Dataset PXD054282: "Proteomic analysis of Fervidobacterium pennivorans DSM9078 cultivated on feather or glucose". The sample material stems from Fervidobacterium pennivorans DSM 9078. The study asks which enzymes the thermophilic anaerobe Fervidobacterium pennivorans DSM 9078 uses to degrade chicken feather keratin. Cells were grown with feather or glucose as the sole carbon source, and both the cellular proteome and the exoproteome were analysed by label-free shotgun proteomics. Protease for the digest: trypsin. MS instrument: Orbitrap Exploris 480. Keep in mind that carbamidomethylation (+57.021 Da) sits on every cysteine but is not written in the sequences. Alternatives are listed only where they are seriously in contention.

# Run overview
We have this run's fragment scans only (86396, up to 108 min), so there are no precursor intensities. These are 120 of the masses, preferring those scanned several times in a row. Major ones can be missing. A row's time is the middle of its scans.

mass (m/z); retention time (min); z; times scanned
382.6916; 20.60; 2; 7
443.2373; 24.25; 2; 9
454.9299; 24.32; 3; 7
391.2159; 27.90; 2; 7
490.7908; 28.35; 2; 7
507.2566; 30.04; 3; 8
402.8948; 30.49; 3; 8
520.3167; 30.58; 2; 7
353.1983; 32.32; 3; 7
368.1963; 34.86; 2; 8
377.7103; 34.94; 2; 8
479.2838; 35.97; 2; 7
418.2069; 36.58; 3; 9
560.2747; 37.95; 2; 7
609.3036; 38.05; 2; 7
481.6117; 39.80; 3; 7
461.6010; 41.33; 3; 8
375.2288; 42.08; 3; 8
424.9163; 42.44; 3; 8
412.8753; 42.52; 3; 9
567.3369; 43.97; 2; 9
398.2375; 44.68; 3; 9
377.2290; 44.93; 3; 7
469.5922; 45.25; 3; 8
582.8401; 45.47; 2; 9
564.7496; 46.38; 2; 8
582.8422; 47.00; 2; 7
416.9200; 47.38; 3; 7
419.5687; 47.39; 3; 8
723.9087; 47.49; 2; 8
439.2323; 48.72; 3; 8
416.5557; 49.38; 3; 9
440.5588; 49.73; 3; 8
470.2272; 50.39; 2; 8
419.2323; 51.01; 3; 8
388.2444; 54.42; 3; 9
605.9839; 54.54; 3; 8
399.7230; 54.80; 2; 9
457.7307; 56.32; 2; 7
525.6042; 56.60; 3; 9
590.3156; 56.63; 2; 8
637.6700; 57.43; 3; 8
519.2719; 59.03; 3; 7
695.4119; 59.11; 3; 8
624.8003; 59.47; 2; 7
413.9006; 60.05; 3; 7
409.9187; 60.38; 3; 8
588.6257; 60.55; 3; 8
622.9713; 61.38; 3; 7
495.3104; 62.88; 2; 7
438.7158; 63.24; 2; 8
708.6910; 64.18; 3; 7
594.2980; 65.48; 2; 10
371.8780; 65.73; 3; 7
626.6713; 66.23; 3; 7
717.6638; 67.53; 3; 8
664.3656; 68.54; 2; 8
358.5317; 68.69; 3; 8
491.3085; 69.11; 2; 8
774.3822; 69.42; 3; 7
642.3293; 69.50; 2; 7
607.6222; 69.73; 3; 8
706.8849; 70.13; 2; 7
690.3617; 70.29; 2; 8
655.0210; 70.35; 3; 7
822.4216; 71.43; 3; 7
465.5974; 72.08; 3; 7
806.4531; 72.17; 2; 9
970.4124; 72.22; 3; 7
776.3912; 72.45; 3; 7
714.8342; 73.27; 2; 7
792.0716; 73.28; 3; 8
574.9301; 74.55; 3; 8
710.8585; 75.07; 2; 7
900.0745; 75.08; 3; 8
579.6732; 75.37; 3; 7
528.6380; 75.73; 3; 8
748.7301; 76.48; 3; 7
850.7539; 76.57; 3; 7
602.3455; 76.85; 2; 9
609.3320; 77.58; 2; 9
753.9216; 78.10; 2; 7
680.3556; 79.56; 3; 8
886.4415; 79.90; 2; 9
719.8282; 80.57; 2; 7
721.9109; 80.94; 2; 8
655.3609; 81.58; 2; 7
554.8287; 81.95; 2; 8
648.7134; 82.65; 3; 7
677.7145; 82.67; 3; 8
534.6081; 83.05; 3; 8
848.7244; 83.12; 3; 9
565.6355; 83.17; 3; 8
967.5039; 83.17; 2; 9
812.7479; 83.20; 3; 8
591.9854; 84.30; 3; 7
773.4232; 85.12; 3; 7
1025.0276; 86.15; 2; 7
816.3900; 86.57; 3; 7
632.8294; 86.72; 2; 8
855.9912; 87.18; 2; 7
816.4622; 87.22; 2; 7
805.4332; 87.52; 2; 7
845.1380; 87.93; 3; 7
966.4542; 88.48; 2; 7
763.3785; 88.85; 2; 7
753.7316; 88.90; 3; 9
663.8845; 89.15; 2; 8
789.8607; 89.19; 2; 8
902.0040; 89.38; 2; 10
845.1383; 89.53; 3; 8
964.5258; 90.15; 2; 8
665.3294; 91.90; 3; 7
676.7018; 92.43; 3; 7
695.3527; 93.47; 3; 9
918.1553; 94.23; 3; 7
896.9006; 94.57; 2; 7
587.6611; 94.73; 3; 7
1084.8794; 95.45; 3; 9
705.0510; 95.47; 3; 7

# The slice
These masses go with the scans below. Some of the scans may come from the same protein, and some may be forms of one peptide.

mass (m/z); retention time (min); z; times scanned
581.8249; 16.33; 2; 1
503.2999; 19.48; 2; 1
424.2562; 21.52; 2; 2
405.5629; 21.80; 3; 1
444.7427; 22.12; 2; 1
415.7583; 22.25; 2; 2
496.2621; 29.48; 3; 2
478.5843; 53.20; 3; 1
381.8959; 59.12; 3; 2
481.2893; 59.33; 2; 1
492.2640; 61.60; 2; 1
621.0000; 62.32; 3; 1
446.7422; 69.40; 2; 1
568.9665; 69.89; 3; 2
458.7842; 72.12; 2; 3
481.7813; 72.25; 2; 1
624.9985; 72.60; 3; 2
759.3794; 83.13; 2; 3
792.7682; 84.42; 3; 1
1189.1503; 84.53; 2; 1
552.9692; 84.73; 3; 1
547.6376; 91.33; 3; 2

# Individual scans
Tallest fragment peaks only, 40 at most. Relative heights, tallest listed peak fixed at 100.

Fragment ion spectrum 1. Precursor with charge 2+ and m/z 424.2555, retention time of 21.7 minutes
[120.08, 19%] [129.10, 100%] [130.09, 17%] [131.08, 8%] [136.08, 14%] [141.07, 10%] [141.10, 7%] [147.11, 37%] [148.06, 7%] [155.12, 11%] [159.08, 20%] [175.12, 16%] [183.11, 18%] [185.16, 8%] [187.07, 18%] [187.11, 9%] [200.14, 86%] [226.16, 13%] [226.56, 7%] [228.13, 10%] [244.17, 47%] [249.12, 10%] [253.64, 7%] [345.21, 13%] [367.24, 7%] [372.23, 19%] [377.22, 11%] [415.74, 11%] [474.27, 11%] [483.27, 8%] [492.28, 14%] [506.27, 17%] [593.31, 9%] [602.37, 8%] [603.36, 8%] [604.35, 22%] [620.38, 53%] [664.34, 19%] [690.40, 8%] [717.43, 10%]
Annotation:
m/z 120.08: imm(F)
m/z 129.10: y(1)-H2O
m/z 130.09: y(1)-NH3
m/z 147.11: y(1)
m/z 200.14: a(2)
m/z 226.16: y(2)-H2O
m/z 228.13: b(2)
m/z 244.17: y(2)
m/z 249.12: FT internal
m/z 345.21: y(3)
m/z 367.24: y(6)++
m/z 377.22: KFT internal
m/z 415.74: precursor-NH3++
m/z 474.27: y(4)-H2O
m/z 492.28: y(4)
m/z 602.37: y(5)-H2O
m/z 603.36: y(5)-NH3
m/z 604.35: b(5)
m/z 620.38: y(5)
Possible sequences:
#1 NIKFTPK, 0.99
Source protein: Diguanylate cyclase (GGDEF) domain-containing protein (Ferpe_1667, H9UDY2)

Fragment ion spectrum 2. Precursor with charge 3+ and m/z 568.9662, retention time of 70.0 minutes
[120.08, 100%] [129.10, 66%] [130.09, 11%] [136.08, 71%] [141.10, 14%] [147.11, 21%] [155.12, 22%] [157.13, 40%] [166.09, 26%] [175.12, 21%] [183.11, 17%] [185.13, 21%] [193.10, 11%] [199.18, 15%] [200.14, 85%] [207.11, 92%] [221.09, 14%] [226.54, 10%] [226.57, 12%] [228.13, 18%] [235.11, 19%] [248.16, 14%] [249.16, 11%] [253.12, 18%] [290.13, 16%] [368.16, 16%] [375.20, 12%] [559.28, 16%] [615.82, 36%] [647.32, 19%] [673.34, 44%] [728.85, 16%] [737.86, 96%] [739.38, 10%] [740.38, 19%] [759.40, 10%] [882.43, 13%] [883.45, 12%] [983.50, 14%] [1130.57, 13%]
Annotation:
m/z 120.08: imm(F)
m/z 129.10: y(1)-H2O
m/z 130.09: y(1)-NH3
m/z 136.08: imm(Y)
m/z 147.11: y(1)
m/z 200.14: a(2)
m/z 228.13: b(2)
m/z 248.16: y(2)
m/z 647.32: y(10)++
m/z 739.38: y(12)++
m/z 740.38: y(6)
m/z 983.50: y(8)
m/z 1130.57: y(9)
Possible sequences:
#1 NIAIYFDKYSEITK, 0.99
Source protein: Diguanylate cyclase (GGDEF) domain-containing protein (Ferpe_1667, H9UDY2)

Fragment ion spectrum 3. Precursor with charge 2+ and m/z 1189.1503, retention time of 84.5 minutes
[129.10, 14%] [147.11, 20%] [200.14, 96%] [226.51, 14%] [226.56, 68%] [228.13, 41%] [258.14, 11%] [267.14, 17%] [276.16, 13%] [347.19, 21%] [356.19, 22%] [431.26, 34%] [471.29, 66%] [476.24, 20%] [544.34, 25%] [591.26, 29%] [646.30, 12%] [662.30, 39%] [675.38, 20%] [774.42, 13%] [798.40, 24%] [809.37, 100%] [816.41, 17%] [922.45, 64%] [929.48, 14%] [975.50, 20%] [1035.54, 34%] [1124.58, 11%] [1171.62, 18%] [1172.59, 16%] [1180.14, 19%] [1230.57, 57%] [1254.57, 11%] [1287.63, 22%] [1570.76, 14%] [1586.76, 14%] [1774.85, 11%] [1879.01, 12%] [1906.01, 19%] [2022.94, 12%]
Annotation:
m/z 129.10: y(1)-H2O
m/z 147.11: y(1)
m/z 471.29: y(4)
m/z 798.40: b(7)
m/z 1172.59: b(10)
m/z 1180.14: precursor-NH3++
m/z 1287.63: b(11)
m/z 1906.01: b(16)
Possible sequences:
#1 NAEIDRVNLFDKLTYLPNLK as its M+1 isotope, 0.80
#2 something unlisted, 0.20
Source protein: Diguanylate cyclase (GGDEF) domain-containing protein (Ferpe_1667, H9UDY2), if the peptide is right

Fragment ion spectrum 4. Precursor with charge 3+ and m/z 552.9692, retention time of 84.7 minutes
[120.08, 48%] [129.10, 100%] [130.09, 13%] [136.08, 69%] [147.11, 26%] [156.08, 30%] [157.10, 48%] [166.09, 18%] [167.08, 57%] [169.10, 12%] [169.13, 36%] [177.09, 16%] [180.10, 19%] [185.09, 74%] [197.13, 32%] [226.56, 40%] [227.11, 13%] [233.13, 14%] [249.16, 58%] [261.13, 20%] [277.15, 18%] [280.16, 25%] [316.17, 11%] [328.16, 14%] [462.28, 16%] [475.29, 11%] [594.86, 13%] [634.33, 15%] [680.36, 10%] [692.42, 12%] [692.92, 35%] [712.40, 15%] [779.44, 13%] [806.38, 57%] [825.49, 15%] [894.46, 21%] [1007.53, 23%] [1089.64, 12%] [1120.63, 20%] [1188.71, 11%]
Annotation:
m/z 120.08: imm(F)
m/z 129.10: y(1)-H2O
m/z 130.09: y(1)-NH3
m/z 136.08: imm(Y)
m/z 147.11: y(1)
m/z 249.16: a(2)
m/z 277.15: b(2)
m/z 634.33: y(10)++
m/z 680.36: y(5)
m/z 779.44: y(6)
m/z 894.46: y(7)
m/z 1007.53: y(8)
m/z 1120.63: y(9)
Possible sequences:
#1 LYIM(ox)LLDVKEFEK, 0.99
Source protein: Diguanylate cyclase (GGDEF) domain-containing protein (Ferpe_1667, H9UDY2)

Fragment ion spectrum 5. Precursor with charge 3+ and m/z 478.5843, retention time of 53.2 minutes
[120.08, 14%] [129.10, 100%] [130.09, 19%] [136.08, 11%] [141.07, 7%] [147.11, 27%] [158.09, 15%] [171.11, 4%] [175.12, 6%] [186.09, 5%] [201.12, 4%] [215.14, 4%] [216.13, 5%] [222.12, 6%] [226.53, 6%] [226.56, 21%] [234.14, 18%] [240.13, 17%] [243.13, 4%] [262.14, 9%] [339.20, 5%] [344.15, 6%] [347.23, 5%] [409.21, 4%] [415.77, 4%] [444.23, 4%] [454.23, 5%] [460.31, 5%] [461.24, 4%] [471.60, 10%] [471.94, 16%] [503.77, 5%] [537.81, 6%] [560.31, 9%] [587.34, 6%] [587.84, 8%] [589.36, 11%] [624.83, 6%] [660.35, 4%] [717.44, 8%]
Annotation:
m/z 120.08: imm(F)
m/z 129.10: y(1)-H2O
m/z 130.09: y(1)-NH3
m/z 147.11: y(1)
m/z 158.09: a(2)
m/z 186.09: b(2)
m/z 262.14: y(2)
m/z 409.21: y(3)
m/z 503.77: y(8)++
m/z 560.31: y(9)++
m/z 624.83: y(10)++
m/z 660.35: y(11)++
Possible sequences:
#1 NAEIDRVNLFDK, 0.99
Source protein: Diguanylate cyclase (GGDEF) domain-containing protein (Ferpe_1667, H9UDY2)

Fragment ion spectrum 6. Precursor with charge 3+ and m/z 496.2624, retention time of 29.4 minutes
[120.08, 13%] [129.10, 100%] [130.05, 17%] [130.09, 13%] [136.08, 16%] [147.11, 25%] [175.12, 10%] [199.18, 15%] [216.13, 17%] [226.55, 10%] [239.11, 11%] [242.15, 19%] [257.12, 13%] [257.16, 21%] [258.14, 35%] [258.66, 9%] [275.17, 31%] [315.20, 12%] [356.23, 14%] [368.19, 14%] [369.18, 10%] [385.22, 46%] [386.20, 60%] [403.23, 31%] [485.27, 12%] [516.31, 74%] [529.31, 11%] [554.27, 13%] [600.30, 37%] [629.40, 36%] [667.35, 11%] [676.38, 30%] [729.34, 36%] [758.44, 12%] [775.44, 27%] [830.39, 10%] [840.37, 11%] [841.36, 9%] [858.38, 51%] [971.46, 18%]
Annotation:
m/z 129.10: y(1)-H2O
m/z 130.09: y(1)-NH3
m/z 147.11: y(1)
m/z 242.15: IQ internal
m/z 257.12: QQ internal
m/z 257.16: y(2)-H2O
m/z 258.14: y(2)-NH3
m/z 258.66: y(4)++
m/z 275.17: y(2)
m/z 315.20: y(5)++
m/z 356.23: b(3)
m/z 385.22: y(3)-H2O
m/z 386.20: y(3)-NH3
m/z 403.23: y(3)
m/z 485.27: b(4)
m/z 516.31: y(4)
m/z 600.30: b(5)
m/z 629.40: y(5)
m/z 729.34: b(6)
m/z 758.44: y(6)
m/z 830.39: a(7)
m/z 840.37: b(7)-H2O
m/z 858.38: b(7)
m/z 971.46: b(8)
Possible sequences:
#1 KLNEDEELIQQK, 0.99
Source protein: Diguanylate cyclase (GGDEF) domain-containing protein (Ferpe_1667, H9UDY2)

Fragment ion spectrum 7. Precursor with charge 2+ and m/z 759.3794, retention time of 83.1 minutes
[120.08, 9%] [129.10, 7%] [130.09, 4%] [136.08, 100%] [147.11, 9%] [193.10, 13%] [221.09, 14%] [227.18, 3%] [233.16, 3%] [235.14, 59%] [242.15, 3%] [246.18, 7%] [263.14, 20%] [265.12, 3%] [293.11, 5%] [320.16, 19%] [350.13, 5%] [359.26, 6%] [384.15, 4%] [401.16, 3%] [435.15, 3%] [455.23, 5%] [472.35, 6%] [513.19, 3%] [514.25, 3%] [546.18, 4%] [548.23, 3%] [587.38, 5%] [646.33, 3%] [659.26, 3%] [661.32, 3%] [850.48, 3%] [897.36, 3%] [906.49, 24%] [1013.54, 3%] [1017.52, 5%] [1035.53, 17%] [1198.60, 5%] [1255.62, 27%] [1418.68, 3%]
Annotation:
m/z 120.08: imm(F)
m/z 129.10: y(1)-H2O
m/z 130.09: y(1)-NH3
m/z 136.08: imm(Y)
m/z 147.11: y(1)
m/z 193.10: YG-CO internal
m/z 221.09: YG internal
m/z 227.18: LL internal
m/z 235.14: a(2)
m/z 246.18: y(2)
m/z 263.14: b(2)
m/z 265.12: YE-CO internal
m/z 293.11: YE internal
m/z 320.16: b(3)
m/z 350.13: GYE internal
m/z 359.26: y(3)
m/z 384.15: YGY internal
m/z 401.16: GDDL internal
m/z 435.15: FGDD internal
m/z 472.35: y(4)
m/z 513.19: YGYE internal
m/z 587.38: y(5)
m/z 906.49: y(8)
m/z 1017.52: y(9)-H2O
m/z 1035.53: y(9)
m/z 1198.60: y(10)
m/z 1255.62: y(11)
m/z 1418.68: y(12)
Possible sequences:
#1 VYGYEFGDDLLVK, 0.99
Source protein: Diguanylate cyclase (GGDEF) domain-containing protein (Ferpe_1667, H9UDY2)

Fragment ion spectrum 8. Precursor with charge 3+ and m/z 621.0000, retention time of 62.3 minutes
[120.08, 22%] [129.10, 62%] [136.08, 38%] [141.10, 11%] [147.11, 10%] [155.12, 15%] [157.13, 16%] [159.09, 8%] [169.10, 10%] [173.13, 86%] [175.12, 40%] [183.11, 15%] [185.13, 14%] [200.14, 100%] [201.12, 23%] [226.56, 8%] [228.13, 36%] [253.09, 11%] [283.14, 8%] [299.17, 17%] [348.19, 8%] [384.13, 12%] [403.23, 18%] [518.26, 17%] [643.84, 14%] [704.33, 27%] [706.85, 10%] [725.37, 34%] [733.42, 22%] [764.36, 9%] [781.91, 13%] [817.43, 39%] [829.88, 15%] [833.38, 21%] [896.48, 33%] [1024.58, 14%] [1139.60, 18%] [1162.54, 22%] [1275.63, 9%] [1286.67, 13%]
Against scan 2, this peptide measures about 156.10 Da heavier. Shared peaks include that scan's b(2). Shifted by that mass, divided by the ion's charge: that scan's y(6) to 896.48 (y(7) here), y(8) to 1139.60 (y(9) here), y(9) to 1286.67 (y(10) here), y(10)++ to 725.37 (y(11)++ here), y(12)++ to 817.43 (y(13)++ here).
Annotation:
m/z 120.08: imm(F)
m/z 136.08: imm(Y)
m/z 157.13: IA-CO internal
m/z 175.12: y(1)
m/z 185.13: IA internal
m/z 200.14: a(2)
m/z 228.13: b(2)
m/z 299.17: b(3)
m/z 348.19: AIY internal
m/z 643.84: y(10)++
m/z 725.37: y(11)++
m/z 733.42: y(6)
m/z 781.91: y(12)++
m/z 817.43: y(13)++
m/z 896.48: y(7)
m/z 1024.58: y(8)
m/z 1139.60: y(9)
m/z 1286.67: y(10)
Possible sequences:
#1 NIAIYFDKYSEITKR, 0.99
Source protein: Diguanylate cyclase (GGDEF) domain-containing protein (Ferpe_1667, H9UDY2)
Looks chimeric with: SLMDHLGSGKEWDLDR/3 at m/z 620.30, with b(2) 201.12, y(3) 403.23, y(4) 518.26, y(5) 704.33, y(6) 833.38, y(10) 1162.54, y(11) 1275.63

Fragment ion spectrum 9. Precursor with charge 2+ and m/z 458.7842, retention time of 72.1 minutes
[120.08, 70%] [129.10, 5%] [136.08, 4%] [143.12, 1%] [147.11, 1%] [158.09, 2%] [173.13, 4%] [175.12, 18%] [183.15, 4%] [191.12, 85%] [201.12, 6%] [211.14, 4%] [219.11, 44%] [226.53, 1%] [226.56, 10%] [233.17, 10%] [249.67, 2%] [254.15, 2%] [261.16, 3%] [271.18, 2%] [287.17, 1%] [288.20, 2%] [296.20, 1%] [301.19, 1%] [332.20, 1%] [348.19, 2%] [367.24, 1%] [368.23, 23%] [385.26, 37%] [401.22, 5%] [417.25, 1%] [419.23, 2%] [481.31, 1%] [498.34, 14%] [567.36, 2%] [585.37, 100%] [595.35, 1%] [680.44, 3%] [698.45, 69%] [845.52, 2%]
Annotation:
m/z 120.08: imm(F)
m/z 158.09: y(1)-NH3
m/z 173.13: IS-CO internal
m/z 175.12: y(1)
m/z 183.15: IP-CO internal
m/z 191.12: a(2)
m/z 201.12: IS internal
m/z 211.14: IP internal
m/z 219.11: b(2)
m/z 233.17: FI-CO internal
m/z 249.67: y(4)++
m/z 261.16: FI internal
m/z 271.18: y(2)-NH3
m/z 288.20: y(2)
m/z 332.20: b(3)
m/z 348.19: FIS internal
m/z 368.23: y(3)-NH3
m/z 385.26: y(3)
m/z 401.22: b(4)-H2O
m/z 419.23: b(4)
m/z 481.31: y(4)-NH3
m/z 498.34: y(4)
m/z 567.36: y(5)-H2O
m/z 585.37: y(5)
m/z 680.44: y(6)-H2O
m/z 698.45: y(6)
m/z 845.52: y(7)
Possible sequences:
#1 AFISIPIR, 0.99
Source protein: Diguanylate cyclase (GGDEF) domain-containing protein (Ferpe_1667, H9UDY2)

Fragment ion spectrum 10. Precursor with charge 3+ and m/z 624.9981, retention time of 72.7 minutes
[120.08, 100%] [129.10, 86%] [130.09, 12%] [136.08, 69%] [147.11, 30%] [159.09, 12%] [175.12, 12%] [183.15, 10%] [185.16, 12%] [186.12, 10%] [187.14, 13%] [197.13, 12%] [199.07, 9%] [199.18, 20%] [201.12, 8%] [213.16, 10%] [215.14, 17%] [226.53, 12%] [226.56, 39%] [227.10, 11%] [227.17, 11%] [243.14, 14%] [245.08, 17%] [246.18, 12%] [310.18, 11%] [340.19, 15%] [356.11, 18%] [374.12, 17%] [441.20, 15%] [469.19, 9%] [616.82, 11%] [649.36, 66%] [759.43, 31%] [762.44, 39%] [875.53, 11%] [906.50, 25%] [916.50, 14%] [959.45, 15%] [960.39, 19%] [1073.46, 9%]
Compared with scan 7, the neutral mass is about 355.23 Da heavier. Shared peaks include that scan's y(1), y(2) and y(8).
Annotation:
m/z 120.08: imm(F)
m/z 129.10: y(1)-H2O
m/z 130.09: y(1)-NH3
m/z 136.08: imm(Y)
m/z 147.11: y(1)
m/z 246.18: y(2)
m/z 759.43: y(7)
m/z 906.50: y(8)
Possible sequences:
#1 INKVYGYEFGDDLLVK, 0.90
Source protein: Diguanylate cyclase (GGDEF) domain-containing protein (Ferpe_1667, H9UDY2)

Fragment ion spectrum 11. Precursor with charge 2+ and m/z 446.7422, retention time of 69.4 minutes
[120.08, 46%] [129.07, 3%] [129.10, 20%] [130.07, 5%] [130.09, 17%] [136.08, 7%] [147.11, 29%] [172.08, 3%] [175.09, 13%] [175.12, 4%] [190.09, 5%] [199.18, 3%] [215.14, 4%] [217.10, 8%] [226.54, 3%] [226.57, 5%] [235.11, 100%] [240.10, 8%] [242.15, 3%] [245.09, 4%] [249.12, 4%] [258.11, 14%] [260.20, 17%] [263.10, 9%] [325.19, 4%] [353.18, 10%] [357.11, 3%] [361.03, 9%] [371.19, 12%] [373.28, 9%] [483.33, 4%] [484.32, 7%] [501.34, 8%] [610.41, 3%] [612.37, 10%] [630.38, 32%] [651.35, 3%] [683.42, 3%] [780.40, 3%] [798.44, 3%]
Annotation:
m/z 120.08: imm(F)
m/z 129.10: y(1)-H2O
m/z 130.09: y(1)-NH3
m/z 147.11: y(1)
m/z 235.11: a(2)
m/z 240.10: EQ-H2O internal
m/z 242.15: QL internal
m/z 245.09: b(2)-H2O
m/z 258.11: EQ internal
m/z 260.20: y(2)
m/z 263.10: b(2)
m/z 353.18: EQL-H2O internal
m/z 371.19: EQL internal
m/z 373.28: y(3)
m/z 483.33: y(4)-H2O
m/z 484.32: y(4)-NH3
m/z 501.34: y(4)
m/z 612.37: y(5)-H2O
m/z 630.38: y(5)
Possible sequences:
#1 DFEQLLK, 0.99
Source protein: Diguanylate cyclase (GGDEF) domain-containing protein (Ferpe_1667, H9UDY2)

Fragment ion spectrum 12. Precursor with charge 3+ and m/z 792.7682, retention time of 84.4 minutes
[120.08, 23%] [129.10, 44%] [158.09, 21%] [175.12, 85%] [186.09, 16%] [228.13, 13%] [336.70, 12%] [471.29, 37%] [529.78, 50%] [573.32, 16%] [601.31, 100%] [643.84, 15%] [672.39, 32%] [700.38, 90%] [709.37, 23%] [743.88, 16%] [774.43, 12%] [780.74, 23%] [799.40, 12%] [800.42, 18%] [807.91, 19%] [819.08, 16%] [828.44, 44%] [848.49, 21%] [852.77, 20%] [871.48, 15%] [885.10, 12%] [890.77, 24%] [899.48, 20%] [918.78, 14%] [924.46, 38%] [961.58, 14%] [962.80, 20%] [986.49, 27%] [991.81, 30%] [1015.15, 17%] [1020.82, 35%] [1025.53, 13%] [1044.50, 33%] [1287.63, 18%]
Annotation:
m/z 120.08: imm(F)
m/z 129.10: y(1)-H2O
m/z 158.09: a(2)
m/z 186.09: b(2)
m/z 471.29: y(4)
m/z 848.49: y(7)
m/z 961.58: y(8)
m/z 1025.53: b(9)
m/z 1287.63: b(11)
Possible sequences:
#1 NAEIDRVNLFDKLTYLPNLK, 0.90
Source protein: Diguanylate cyclase (GGDEF) domain-containing protein (Ferpe_1667, H9UDY2)

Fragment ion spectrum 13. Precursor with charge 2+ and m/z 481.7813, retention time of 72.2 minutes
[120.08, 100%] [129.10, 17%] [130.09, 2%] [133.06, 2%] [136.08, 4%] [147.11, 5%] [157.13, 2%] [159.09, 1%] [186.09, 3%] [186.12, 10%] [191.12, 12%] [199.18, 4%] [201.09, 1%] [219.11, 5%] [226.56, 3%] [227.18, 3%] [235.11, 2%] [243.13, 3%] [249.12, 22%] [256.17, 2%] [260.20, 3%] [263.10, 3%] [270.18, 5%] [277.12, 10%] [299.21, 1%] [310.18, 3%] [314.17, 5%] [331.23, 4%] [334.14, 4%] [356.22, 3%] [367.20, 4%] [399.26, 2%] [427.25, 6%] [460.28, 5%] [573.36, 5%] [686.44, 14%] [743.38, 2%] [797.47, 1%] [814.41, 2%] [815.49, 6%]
Annotation:
m/z 120.08: imm(F)
m/z 129.10: y(1)-H2O
m/z 130.09: y(1)-NH3
m/z 147.11: y(1)
m/z 199.18: LI-CO internal
m/z 201.09: EA internal
m/z 227.18: LI internal
m/z 243.13: EL internal
m/z 249.12: a(2)
m/z 260.20: y(2)
m/z 277.12: b(2)
m/z 314.17: IEA internal
m/z 331.23: y(3)
m/z 356.22: ELI internal
m/z 427.25: LIEA internal
m/z 460.28: y(4)
m/z 573.36: y(5)
m/z 686.44: y(6)
m/z 797.47: y(7)-H2O
m/z 815.49: y(7)
Possible sequences:
#1 FELIEAIK, 0.99
Source protein: Diguanylate cyclase (GGDEF) domain-containing protein (Ferpe_1667, H9UDY2)

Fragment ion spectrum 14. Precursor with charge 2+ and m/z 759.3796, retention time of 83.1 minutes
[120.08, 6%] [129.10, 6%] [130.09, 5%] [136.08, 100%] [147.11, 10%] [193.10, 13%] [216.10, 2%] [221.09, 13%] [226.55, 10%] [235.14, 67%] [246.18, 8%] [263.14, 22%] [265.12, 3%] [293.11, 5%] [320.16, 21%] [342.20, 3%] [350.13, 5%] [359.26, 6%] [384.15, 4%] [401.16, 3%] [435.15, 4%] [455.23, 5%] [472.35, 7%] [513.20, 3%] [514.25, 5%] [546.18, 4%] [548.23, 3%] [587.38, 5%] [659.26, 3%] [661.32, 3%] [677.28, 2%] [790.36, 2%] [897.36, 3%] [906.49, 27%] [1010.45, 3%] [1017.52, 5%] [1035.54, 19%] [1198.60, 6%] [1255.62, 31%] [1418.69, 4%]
The same precursor as scan 7 and at about the same time. The peaks in common include that scan's y(3), y(4), y(5), y(8), y(9), y(10), y(11) and y(12).
Annotation:
m/z 120.08: imm(F)
m/z 129.10: y(1)-H2O
m/z 130.09: y(1)-NH3
m/z 136.08: imm(Y)
m/z 147.11: y(1)
m/z 193.10: YG-CO internal
m/z 221.09: YG internal
m/z 235.14: a(2)
m/z 246.18: y(2)
m/z 263.14: b(2)
m/z 265.12: YE-CO internal
m/z 293.11: YE internal
m/z 320.16: b(3)
m/z 342.20: DLL internal
m/z 350.13: GYE internal
m/z 359.26: y(3)
m/z 384.15: YGY internal
m/z 401.16: GDDL internal
m/z 435.15: FGDD internal
m/z 472.35: y(4)
m/z 513.20: YGYE internal
m/z 587.38: y(5)
m/z 906.49: y(8)
m/z 1017.52: y(9)-H2O
m/z 1035.54: y(9)
m/z 1198.60: y(10)
m/z 1255.62: y(11)
m/z 1418.69: y(12)
Possible sequences:
#1 VYGYEFGDDLLVK, 0.99
Source protein: Diguanylate cyclase (GGDEF) domain-containing protein (Ferpe_1667, H9UDY2)

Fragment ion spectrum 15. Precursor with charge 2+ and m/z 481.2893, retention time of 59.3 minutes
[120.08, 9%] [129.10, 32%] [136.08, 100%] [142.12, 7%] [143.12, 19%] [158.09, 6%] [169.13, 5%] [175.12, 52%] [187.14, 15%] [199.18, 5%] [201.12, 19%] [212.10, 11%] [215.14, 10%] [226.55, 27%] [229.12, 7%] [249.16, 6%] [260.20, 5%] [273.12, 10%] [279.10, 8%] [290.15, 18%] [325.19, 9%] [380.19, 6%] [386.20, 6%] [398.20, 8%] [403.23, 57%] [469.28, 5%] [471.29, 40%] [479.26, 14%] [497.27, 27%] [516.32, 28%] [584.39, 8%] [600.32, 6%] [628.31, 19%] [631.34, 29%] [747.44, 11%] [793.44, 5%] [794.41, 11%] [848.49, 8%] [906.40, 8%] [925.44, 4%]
Annotation:
m/z 129.10: y(1)-H2O
m/z 136.08: imm(Y)
m/z 187.14: a(2)
m/z 215.14: b(2)
m/z 260.20: y(2)
m/z 325.19: LPN internal
m/z 471.29: y(4)
m/z 584.39: y(5)
m/z 747.44: y(6)
m/z 848.49: y(7)
Possible sequences:
#1 LTYLPNLK, 0.99
Source protein: Diguanylate cyclase (GGDEF) domain-containing protein (Ferpe_1667, H9UDY2)
Looks chimeric with: EGTKVMYDILDR/3 at m/z 480.58, with y(1) 175.12, y(2) 290.15, y(3) 403.23, y(4) 516.32, y(5) 631.34, y(6) 794.41

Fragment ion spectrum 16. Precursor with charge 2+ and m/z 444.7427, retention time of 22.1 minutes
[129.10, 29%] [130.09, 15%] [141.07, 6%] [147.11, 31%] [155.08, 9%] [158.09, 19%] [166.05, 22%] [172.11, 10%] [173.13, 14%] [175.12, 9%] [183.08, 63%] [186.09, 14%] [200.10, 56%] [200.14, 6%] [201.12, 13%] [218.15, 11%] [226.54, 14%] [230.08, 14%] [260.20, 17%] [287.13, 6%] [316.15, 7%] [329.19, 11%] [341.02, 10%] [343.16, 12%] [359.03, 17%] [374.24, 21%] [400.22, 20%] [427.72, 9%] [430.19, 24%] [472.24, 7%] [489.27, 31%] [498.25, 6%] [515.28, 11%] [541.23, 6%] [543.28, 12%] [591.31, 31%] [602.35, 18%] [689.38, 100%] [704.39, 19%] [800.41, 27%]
Annotation:
m/z 129.10: y(1)-H2O
m/z 130.09: y(1)-NH3
m/z 147.11: y(1)
m/z 172.11: a(2)
m/z 173.13: SI-CO internal
m/z 183.08: b(2)-NH3
m/z 200.10: b(2)
m/z 201.12: SI internal
m/z 230.08: DN internal
m/z 260.20: y(2)
m/z 287.13: b(3)
m/z 316.15: SID internal
m/z 343.16: IDN internal
m/z 374.24: y(3)
m/z 400.22: b(4)
m/z 430.19: SIDN internal
m/z 472.24: y(4)-NH3
m/z 489.27: y(4)
m/z 602.35: y(5)
m/z 689.38: y(6)
m/z 800.41: y(7)-NH3
Possible sequences:
#1 AQSIDNIK, 0.99
Source protein: Diguanylate cyclase (GGDEF) domain-containing protein (Ferpe_1667, H9UDY2)

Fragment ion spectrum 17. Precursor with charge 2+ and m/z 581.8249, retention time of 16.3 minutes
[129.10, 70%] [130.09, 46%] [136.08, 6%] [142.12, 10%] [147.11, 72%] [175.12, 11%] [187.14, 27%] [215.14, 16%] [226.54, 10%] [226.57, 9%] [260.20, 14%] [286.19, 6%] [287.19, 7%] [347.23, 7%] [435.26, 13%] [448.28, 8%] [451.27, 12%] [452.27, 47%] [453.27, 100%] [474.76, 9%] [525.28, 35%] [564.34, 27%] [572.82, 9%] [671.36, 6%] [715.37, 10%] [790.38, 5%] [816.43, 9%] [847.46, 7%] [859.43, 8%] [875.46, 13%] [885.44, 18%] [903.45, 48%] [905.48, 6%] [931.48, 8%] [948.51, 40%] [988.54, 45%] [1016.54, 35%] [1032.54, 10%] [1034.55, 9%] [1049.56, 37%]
Annotation:
m/z 129.10: y(1)-H2O
m/z 130.09: y(1)-NH3
m/z 147.11: y(1)
m/z 187.14: a(2)
m/z 215.14: b(2)
m/z 260.20: y(2)
m/z 347.23: y(3)
m/z 448.28: y(4)
m/z 474.76: y(8)++
m/z 525.28: y(9)++
m/z 572.82: precursor-H2O++
m/z 715.37: b(6)
m/z 816.43: b(7)
m/z 847.46: y(7)
m/z 875.46: a(8)
m/z 885.44: b(8)-H2O
m/z 903.45: b(8)
m/z 931.48: y(8)-NH3
m/z 948.51: y(8)
m/z 988.54: a(9)
m/z 1016.54: b(9)
m/z 1032.54: y(9)-NH3
m/z 1049.56: y(9)
Possible sequences:
#1 ITTNRETSLK, 0.99
Source protein: Diguanylate cyclase (GGDEF) domain-containing protein (Ferpe_1667, H9UDY2)

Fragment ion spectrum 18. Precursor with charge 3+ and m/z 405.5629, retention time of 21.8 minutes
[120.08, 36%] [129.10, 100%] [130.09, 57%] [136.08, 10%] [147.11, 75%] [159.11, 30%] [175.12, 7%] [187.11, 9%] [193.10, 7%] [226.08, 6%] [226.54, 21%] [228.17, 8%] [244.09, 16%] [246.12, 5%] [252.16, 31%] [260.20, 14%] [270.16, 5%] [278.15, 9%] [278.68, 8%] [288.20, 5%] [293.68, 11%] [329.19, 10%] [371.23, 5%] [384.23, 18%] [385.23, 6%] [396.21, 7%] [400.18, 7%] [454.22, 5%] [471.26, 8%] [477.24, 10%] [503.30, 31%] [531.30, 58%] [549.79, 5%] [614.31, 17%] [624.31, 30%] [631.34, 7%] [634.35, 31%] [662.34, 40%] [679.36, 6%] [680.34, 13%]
Annotation:
m/z 129.10: y(1)-H2O
m/z 130.09: y(1)-NH3
m/z 147.11: y(1)
m/z 228.17: b(2)
m/z 260.20: y(2)
m/z 371.23: y(3)-H2O
m/z 471.26: b(4)
m/z 549.79: y(9)-NH3++
m/z 614.31: y(5)-NH3
m/z 631.34: y(5)
Possible sequences:
#1 VKENLQNEIK, 0.99
Source protein: Diguanylate cyclase (GGDEF) domain-containing protein (Ferpe_1667, H9UDY2)

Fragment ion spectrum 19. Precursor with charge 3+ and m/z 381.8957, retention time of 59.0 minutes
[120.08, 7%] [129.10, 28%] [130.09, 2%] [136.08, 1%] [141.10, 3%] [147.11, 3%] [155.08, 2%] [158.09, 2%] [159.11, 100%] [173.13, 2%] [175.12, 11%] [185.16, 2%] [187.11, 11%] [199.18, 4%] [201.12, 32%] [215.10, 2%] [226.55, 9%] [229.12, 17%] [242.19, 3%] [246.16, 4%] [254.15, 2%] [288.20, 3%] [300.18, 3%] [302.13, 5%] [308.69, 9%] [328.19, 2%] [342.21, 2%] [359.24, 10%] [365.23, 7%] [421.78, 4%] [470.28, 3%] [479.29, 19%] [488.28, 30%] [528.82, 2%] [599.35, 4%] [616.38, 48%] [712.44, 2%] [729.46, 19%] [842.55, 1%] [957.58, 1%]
Annotation:
m/z 158.09: y(1)-NH3
m/z 159.11: a(2)
m/z 175.12: y(1)
m/z 187.11: b(2)
m/z 201.12: DL-CO internal
m/z 215.10: VD internal
m/z 229.12: DL internal
m/z 242.19: IK internal
m/z 246.16: y(2)
m/z 300.18: y(5)-NH3++
m/z 302.13: b(3)
m/z 308.69: y(5)++
m/z 328.19: VDL internal
m/z 359.24: y(3)
m/z 365.23: y(6)++
m/z 421.78: y(7)++
m/z 470.28: y(4)-H2O
m/z 479.29: y(8)++
m/z 488.28: y(4)
m/z 528.82: y(9)++
m/z 599.35: y(5)-NH3
m/z 616.38: y(5)
m/z 712.44: y(6)-NH3
m/z 729.46: y(6)
m/z 842.55: y(7)
m/z 957.58: y(8)
Possible sequences:
#1 SVDLIKELAR, 0.99
Source protein: Diguanylate cyclase (GGDEF) domain-containing protein (Ferpe_1667, H9UDY2)

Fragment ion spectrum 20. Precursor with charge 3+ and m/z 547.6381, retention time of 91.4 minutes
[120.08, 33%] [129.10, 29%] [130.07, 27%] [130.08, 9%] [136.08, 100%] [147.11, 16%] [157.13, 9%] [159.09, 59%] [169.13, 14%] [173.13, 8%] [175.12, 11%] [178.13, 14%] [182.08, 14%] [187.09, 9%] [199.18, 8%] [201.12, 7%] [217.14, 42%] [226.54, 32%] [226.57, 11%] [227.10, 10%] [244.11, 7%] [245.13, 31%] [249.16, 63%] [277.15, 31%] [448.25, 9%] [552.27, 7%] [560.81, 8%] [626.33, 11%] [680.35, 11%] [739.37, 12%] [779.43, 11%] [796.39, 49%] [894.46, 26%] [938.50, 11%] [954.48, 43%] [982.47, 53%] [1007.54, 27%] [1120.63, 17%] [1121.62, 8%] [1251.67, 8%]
Compared with scan 4, this peptide measures about 15.99 Da lighter. Recurring here: scan 4's b(2), y(1), y(5), y(6), y(7), y(8) and y(9). Shifted by that mass, divided by the ion's charge: that scan's y(10)++ to 626.33.
Annotation:
m/z 120.08: imm(F)
m/z 129.10: y(1)-H2O
m/z 130.08: y(1)-NH3
m/z 136.08: imm(Y)
m/z 147.11: y(1)
m/z 217.14: IM-CO internal
m/z 245.13: IM internal
m/z 249.16: a(2)
m/z 277.15: b(2)
m/z 552.27: y(4)
m/z 560.81: y(9)++
m/z 626.33: y(10)++
m/z 680.35: y(5)
m/z 779.43: y(6)
m/z 894.46: y(7)
m/z 1007.54: y(8)
m/z 1120.63: y(9)
m/z 1251.67: y(10)
Possible sequences:
#1 LYIMLLDVKEFEK, 0.99
Source protein: Diguanylate cyclase (GGDEF) domain-containing protein (Ferpe_1667, H9UDY2)

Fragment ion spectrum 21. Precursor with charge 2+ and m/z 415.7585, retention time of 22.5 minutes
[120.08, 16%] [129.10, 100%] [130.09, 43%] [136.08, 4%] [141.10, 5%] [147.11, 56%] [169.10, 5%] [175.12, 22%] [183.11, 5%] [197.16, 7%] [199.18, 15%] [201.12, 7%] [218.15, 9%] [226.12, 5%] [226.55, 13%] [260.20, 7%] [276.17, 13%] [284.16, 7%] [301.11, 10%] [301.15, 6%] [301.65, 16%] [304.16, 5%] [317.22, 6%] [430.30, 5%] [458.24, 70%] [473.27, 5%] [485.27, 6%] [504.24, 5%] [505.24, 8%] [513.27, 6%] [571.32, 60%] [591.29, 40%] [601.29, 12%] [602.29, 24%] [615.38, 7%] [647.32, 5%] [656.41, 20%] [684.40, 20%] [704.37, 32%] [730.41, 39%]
Annotation:
m/z 129.10: y(1)-H2O
m/z 130.09: y(1)-NH3
m/z 147.11: y(1)
m/z 260.20: y(2)
m/z 458.24: b(4)
m/z 571.32: b(5)
m/z 656.41: a(6)
m/z 684.40: b(6)
Possible sequences:
#1 RSVDLIK, 0.45
#2 something unlisted, 0.55
Source protein: Diguanylate cyclase (GGDEF) domain-containing protein (Ferpe_1667, H9UDY2), if the peptide is right

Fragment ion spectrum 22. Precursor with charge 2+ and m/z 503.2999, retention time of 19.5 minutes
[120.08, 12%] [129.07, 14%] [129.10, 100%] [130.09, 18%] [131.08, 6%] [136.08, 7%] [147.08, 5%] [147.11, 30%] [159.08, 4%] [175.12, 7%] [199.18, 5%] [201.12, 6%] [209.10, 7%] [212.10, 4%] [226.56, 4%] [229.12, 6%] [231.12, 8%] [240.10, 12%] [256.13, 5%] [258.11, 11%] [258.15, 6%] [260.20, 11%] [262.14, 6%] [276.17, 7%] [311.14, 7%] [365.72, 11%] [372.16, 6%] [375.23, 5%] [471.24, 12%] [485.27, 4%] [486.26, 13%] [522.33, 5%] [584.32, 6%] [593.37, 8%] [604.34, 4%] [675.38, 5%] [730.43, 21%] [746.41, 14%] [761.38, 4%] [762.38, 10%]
Annotation:
m/z 120.08: imm(F)
m/z 129.10: y(1)-H2O
m/z 130.09: y(1)-NH3
m/z 136.08: imm(Y)
m/z 147.11: y(1)
m/z 260.20: y(2)
m/z 276.17: b(2)
m/z 365.72: y(6)++
m/z 471.24: HAYV internal
m/z 522.33: y(4)
m/z 593.37: y(5)
m/z 730.43: y(6)
Possible sequences:
#1 FKHAYVIK, 0.99
Source protein: Diguanylate cyclase (GGDEF) domain-containing protein (Ferpe_1667, H9UDY2)

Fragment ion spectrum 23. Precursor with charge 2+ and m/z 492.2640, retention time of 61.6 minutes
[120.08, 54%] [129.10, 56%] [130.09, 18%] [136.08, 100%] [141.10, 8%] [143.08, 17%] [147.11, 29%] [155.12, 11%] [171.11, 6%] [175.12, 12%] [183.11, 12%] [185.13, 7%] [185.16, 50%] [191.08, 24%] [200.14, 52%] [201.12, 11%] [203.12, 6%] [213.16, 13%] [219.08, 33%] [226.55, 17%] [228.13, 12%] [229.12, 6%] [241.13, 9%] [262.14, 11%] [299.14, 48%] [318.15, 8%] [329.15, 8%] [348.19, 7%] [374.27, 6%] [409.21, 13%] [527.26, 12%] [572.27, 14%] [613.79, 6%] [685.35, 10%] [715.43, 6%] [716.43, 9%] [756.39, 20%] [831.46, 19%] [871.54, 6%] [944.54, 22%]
Relative to scan 2, this peptide measures about 721.36 Da lighter. Shared peaks include that scan's b(2) and y(1). Shifted by that mass: scan 2's y(8) to 262.14 (y(2) here), y(9) to 409.21 (y(3) here).
Annotation:
m/z 120.08: imm(F)
m/z 129.10: y(1)-H2O
m/z 130.09: y(1)-NH3
m/z 136.08: imm(Y)
m/z 147.11: y(1)
m/z 200.14: a(2)
m/z 228.13: b(2)
m/z 262.14: y(2)
m/z 348.19: AIY internal
m/z 409.21: y(3)
m/z 572.27: y(4)
m/z 685.35: y(5)
m/z 756.39: y(6)
Possible sequences:
#1 NIAIYFDK, 0.95
Source protein: Diguanylate cyclase (GGDEF) domain-containing protein (Ferpe_1667, H9UDY2)
Looks chimeric with: VLSMVLDVQDKVK/3 at m/z 491.95, with b(2) 213.16, y(3) 374.27, y(6) 716.43, y(7) 831.46, y(8) 944.54

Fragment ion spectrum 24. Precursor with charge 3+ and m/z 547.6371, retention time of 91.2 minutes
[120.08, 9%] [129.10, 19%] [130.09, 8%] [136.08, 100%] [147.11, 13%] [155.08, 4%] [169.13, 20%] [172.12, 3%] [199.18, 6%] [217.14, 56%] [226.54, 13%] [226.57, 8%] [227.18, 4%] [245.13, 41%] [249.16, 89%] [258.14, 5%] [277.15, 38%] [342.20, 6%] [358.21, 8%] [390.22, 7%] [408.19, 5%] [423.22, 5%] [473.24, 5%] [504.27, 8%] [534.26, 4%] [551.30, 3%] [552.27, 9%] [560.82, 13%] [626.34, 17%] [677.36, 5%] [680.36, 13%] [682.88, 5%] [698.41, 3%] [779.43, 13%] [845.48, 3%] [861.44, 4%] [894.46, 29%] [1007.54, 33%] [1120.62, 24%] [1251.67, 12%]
The same precursor as scan 20 and at about the same time. The peaks in common include that scan's y(5), y(6), y(7), y(8), y(9), y(9)++, y(10) and y(10)++.
Annotation:
m/z 120.08: imm(F)
m/z 129.10: y(1)-H2O
m/z 130.09: y(1)-NH3
m/z 136.08: imm(Y)
m/z 147.11: y(1)
m/z 199.18: LL-CO internal
m/z 217.14: IM-CO internal
m/z 227.18: LL internal
m/z 245.13: IM internal
m/z 249.16: a(2)
m/z 258.14: y(2)-H2O
m/z 277.15: b(2)
m/z 342.20: LLD internal
m/z 358.21: IML internal
m/z 390.22: y(6)++
m/z 408.19: YIM internal
m/z 423.22: y(3)
m/z 473.24: MLLD internal
m/z 504.27: y(8)++
m/z 534.26: y(4)-H2O
m/z 552.27: y(4)
m/z 560.82: y(9)++
m/z 626.34: y(10)++
m/z 680.36: y(5)
m/z 682.88: y(11)++
m/z 779.43: y(6)
m/z 894.46: y(7)
m/z 1007.54: y(8)
m/z 1120.62: y(9)
m/z 1251.67: y(10)
Possible sequences:
#1 LYIMLLDVKEFEK, 0.99
Source protein: Diguanylate cyclase (GGDEF) domain-containing protein (Ferpe_1667, H9UDY2)

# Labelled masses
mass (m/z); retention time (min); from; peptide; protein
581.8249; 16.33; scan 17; ITTNRETSLK; Diguanylate cyclase (GGDEF) domain-containing protein (H9UDY2)
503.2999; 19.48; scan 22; FKHAYVIK; Diguanylate cyclase (GGDEF) domain-containing protein (H9UDY2)
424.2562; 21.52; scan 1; NIKFTPK; Diguanylate cyclase (GGDEF) domain-containing protein (H9UDY2)
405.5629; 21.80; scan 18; VKENLQNEIK; Diguanylate cyclase (GGDEF) domain-containing protein (H9UDY2)
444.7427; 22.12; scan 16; AQSIDNIK; Diguanylate cyclase (GGDEF) domain-containing protein (H9UDY2)
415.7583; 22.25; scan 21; RSVDLIK (only a guess); Diguanylate cyclase (GGDEF) domain-containing protein (H9UDY2), if the peptide is right
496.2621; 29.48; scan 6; KLNEDEELIQQK; Diguanylate cyclase (GGDEF) domain-containing protein (H9UDY2)
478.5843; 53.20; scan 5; NAEIDRVNLFDK; Diguanylate cyclase (GGDEF) domain-containing protein (H9UDY2)
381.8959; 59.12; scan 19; SVDLIKELAR; Diguanylate cyclase (GGDEF) domain-containing protein (H9UDY2)
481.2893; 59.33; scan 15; LTYLPNLK; Diguanylate cyclase (GGDEF) domain-containing protein (H9UDY2)
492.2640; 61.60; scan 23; NIAIYFDK; Diguanylate cyclase (GGDEF) domain-containing protein (H9UDY2)
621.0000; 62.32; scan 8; NIAIYFDKYSEITKR; Diguanylate cyclase (GGDEF) domain-containing protein (H9UDY2)
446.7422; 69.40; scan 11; DFEQLLK; Diguanylate cyclase (GGDEF) domain-containing protein (H9UDY2)
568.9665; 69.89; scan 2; NIAIYFDKYSEITK; Diguanylate cyclase (GGDEF) domain-containing protein (H9UDY2)
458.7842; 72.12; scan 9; AFISIPIR; Diguanylate cyclase (GGDEF) domain-containing protein (H9UDY2)
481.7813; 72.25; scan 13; FELIEAIK; Diguanylate cyclase (GGDEF) domain-containing protein (H9UDY2)
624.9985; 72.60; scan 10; INKVYGYEFGDDLLVK; Diguanylate cyclase (GGDEF) domain-containing protein (H9UDY2)
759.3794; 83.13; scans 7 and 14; VYGYEFGDDLLVK; Diguanylate cyclase (GGDEF) domain-containing protein (H9UDY2)
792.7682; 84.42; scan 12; NAEIDRVNLFDKLTYLPNLK; Diguanylate cyclase (GGDEF) domain-containing protein (H9UDY2)
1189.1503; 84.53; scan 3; NAEIDRVNLFDKLTYLPNLK as its M+1 isotope (uncertain); Diguanylate cyclase (GGDEF) domain-containing protein (H9UDY2), if the peptide is right
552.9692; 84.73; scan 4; LYIM(ox)LLDVKEFEK; Diguanylate cyclase (GGDEF) domain-containing protein (H9UDY2)
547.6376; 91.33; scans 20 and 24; LYIMLLDVKEFEK; Diguanylate cyclase (GGDEF) domain-containing protein (H9UDY2)

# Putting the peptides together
- Scans 1, 2, 4, 5, 6, 7, 8, 9, 10, 11, 12, 13, 14, 15, 16, 17, 18, 19, 20, 22, 23 and 24: 19 peptides of Diguanylate cyclase (GGDEF) domain-containing protein (Ferpe_1667, H9UDY2). These scans cover residues 6-15, 28-37, 40-46, 84-90, 97-104, 107-144, 187-194, 197-231 and 236-264 of its 355 residues. Scans 3 and 21 may belong here too.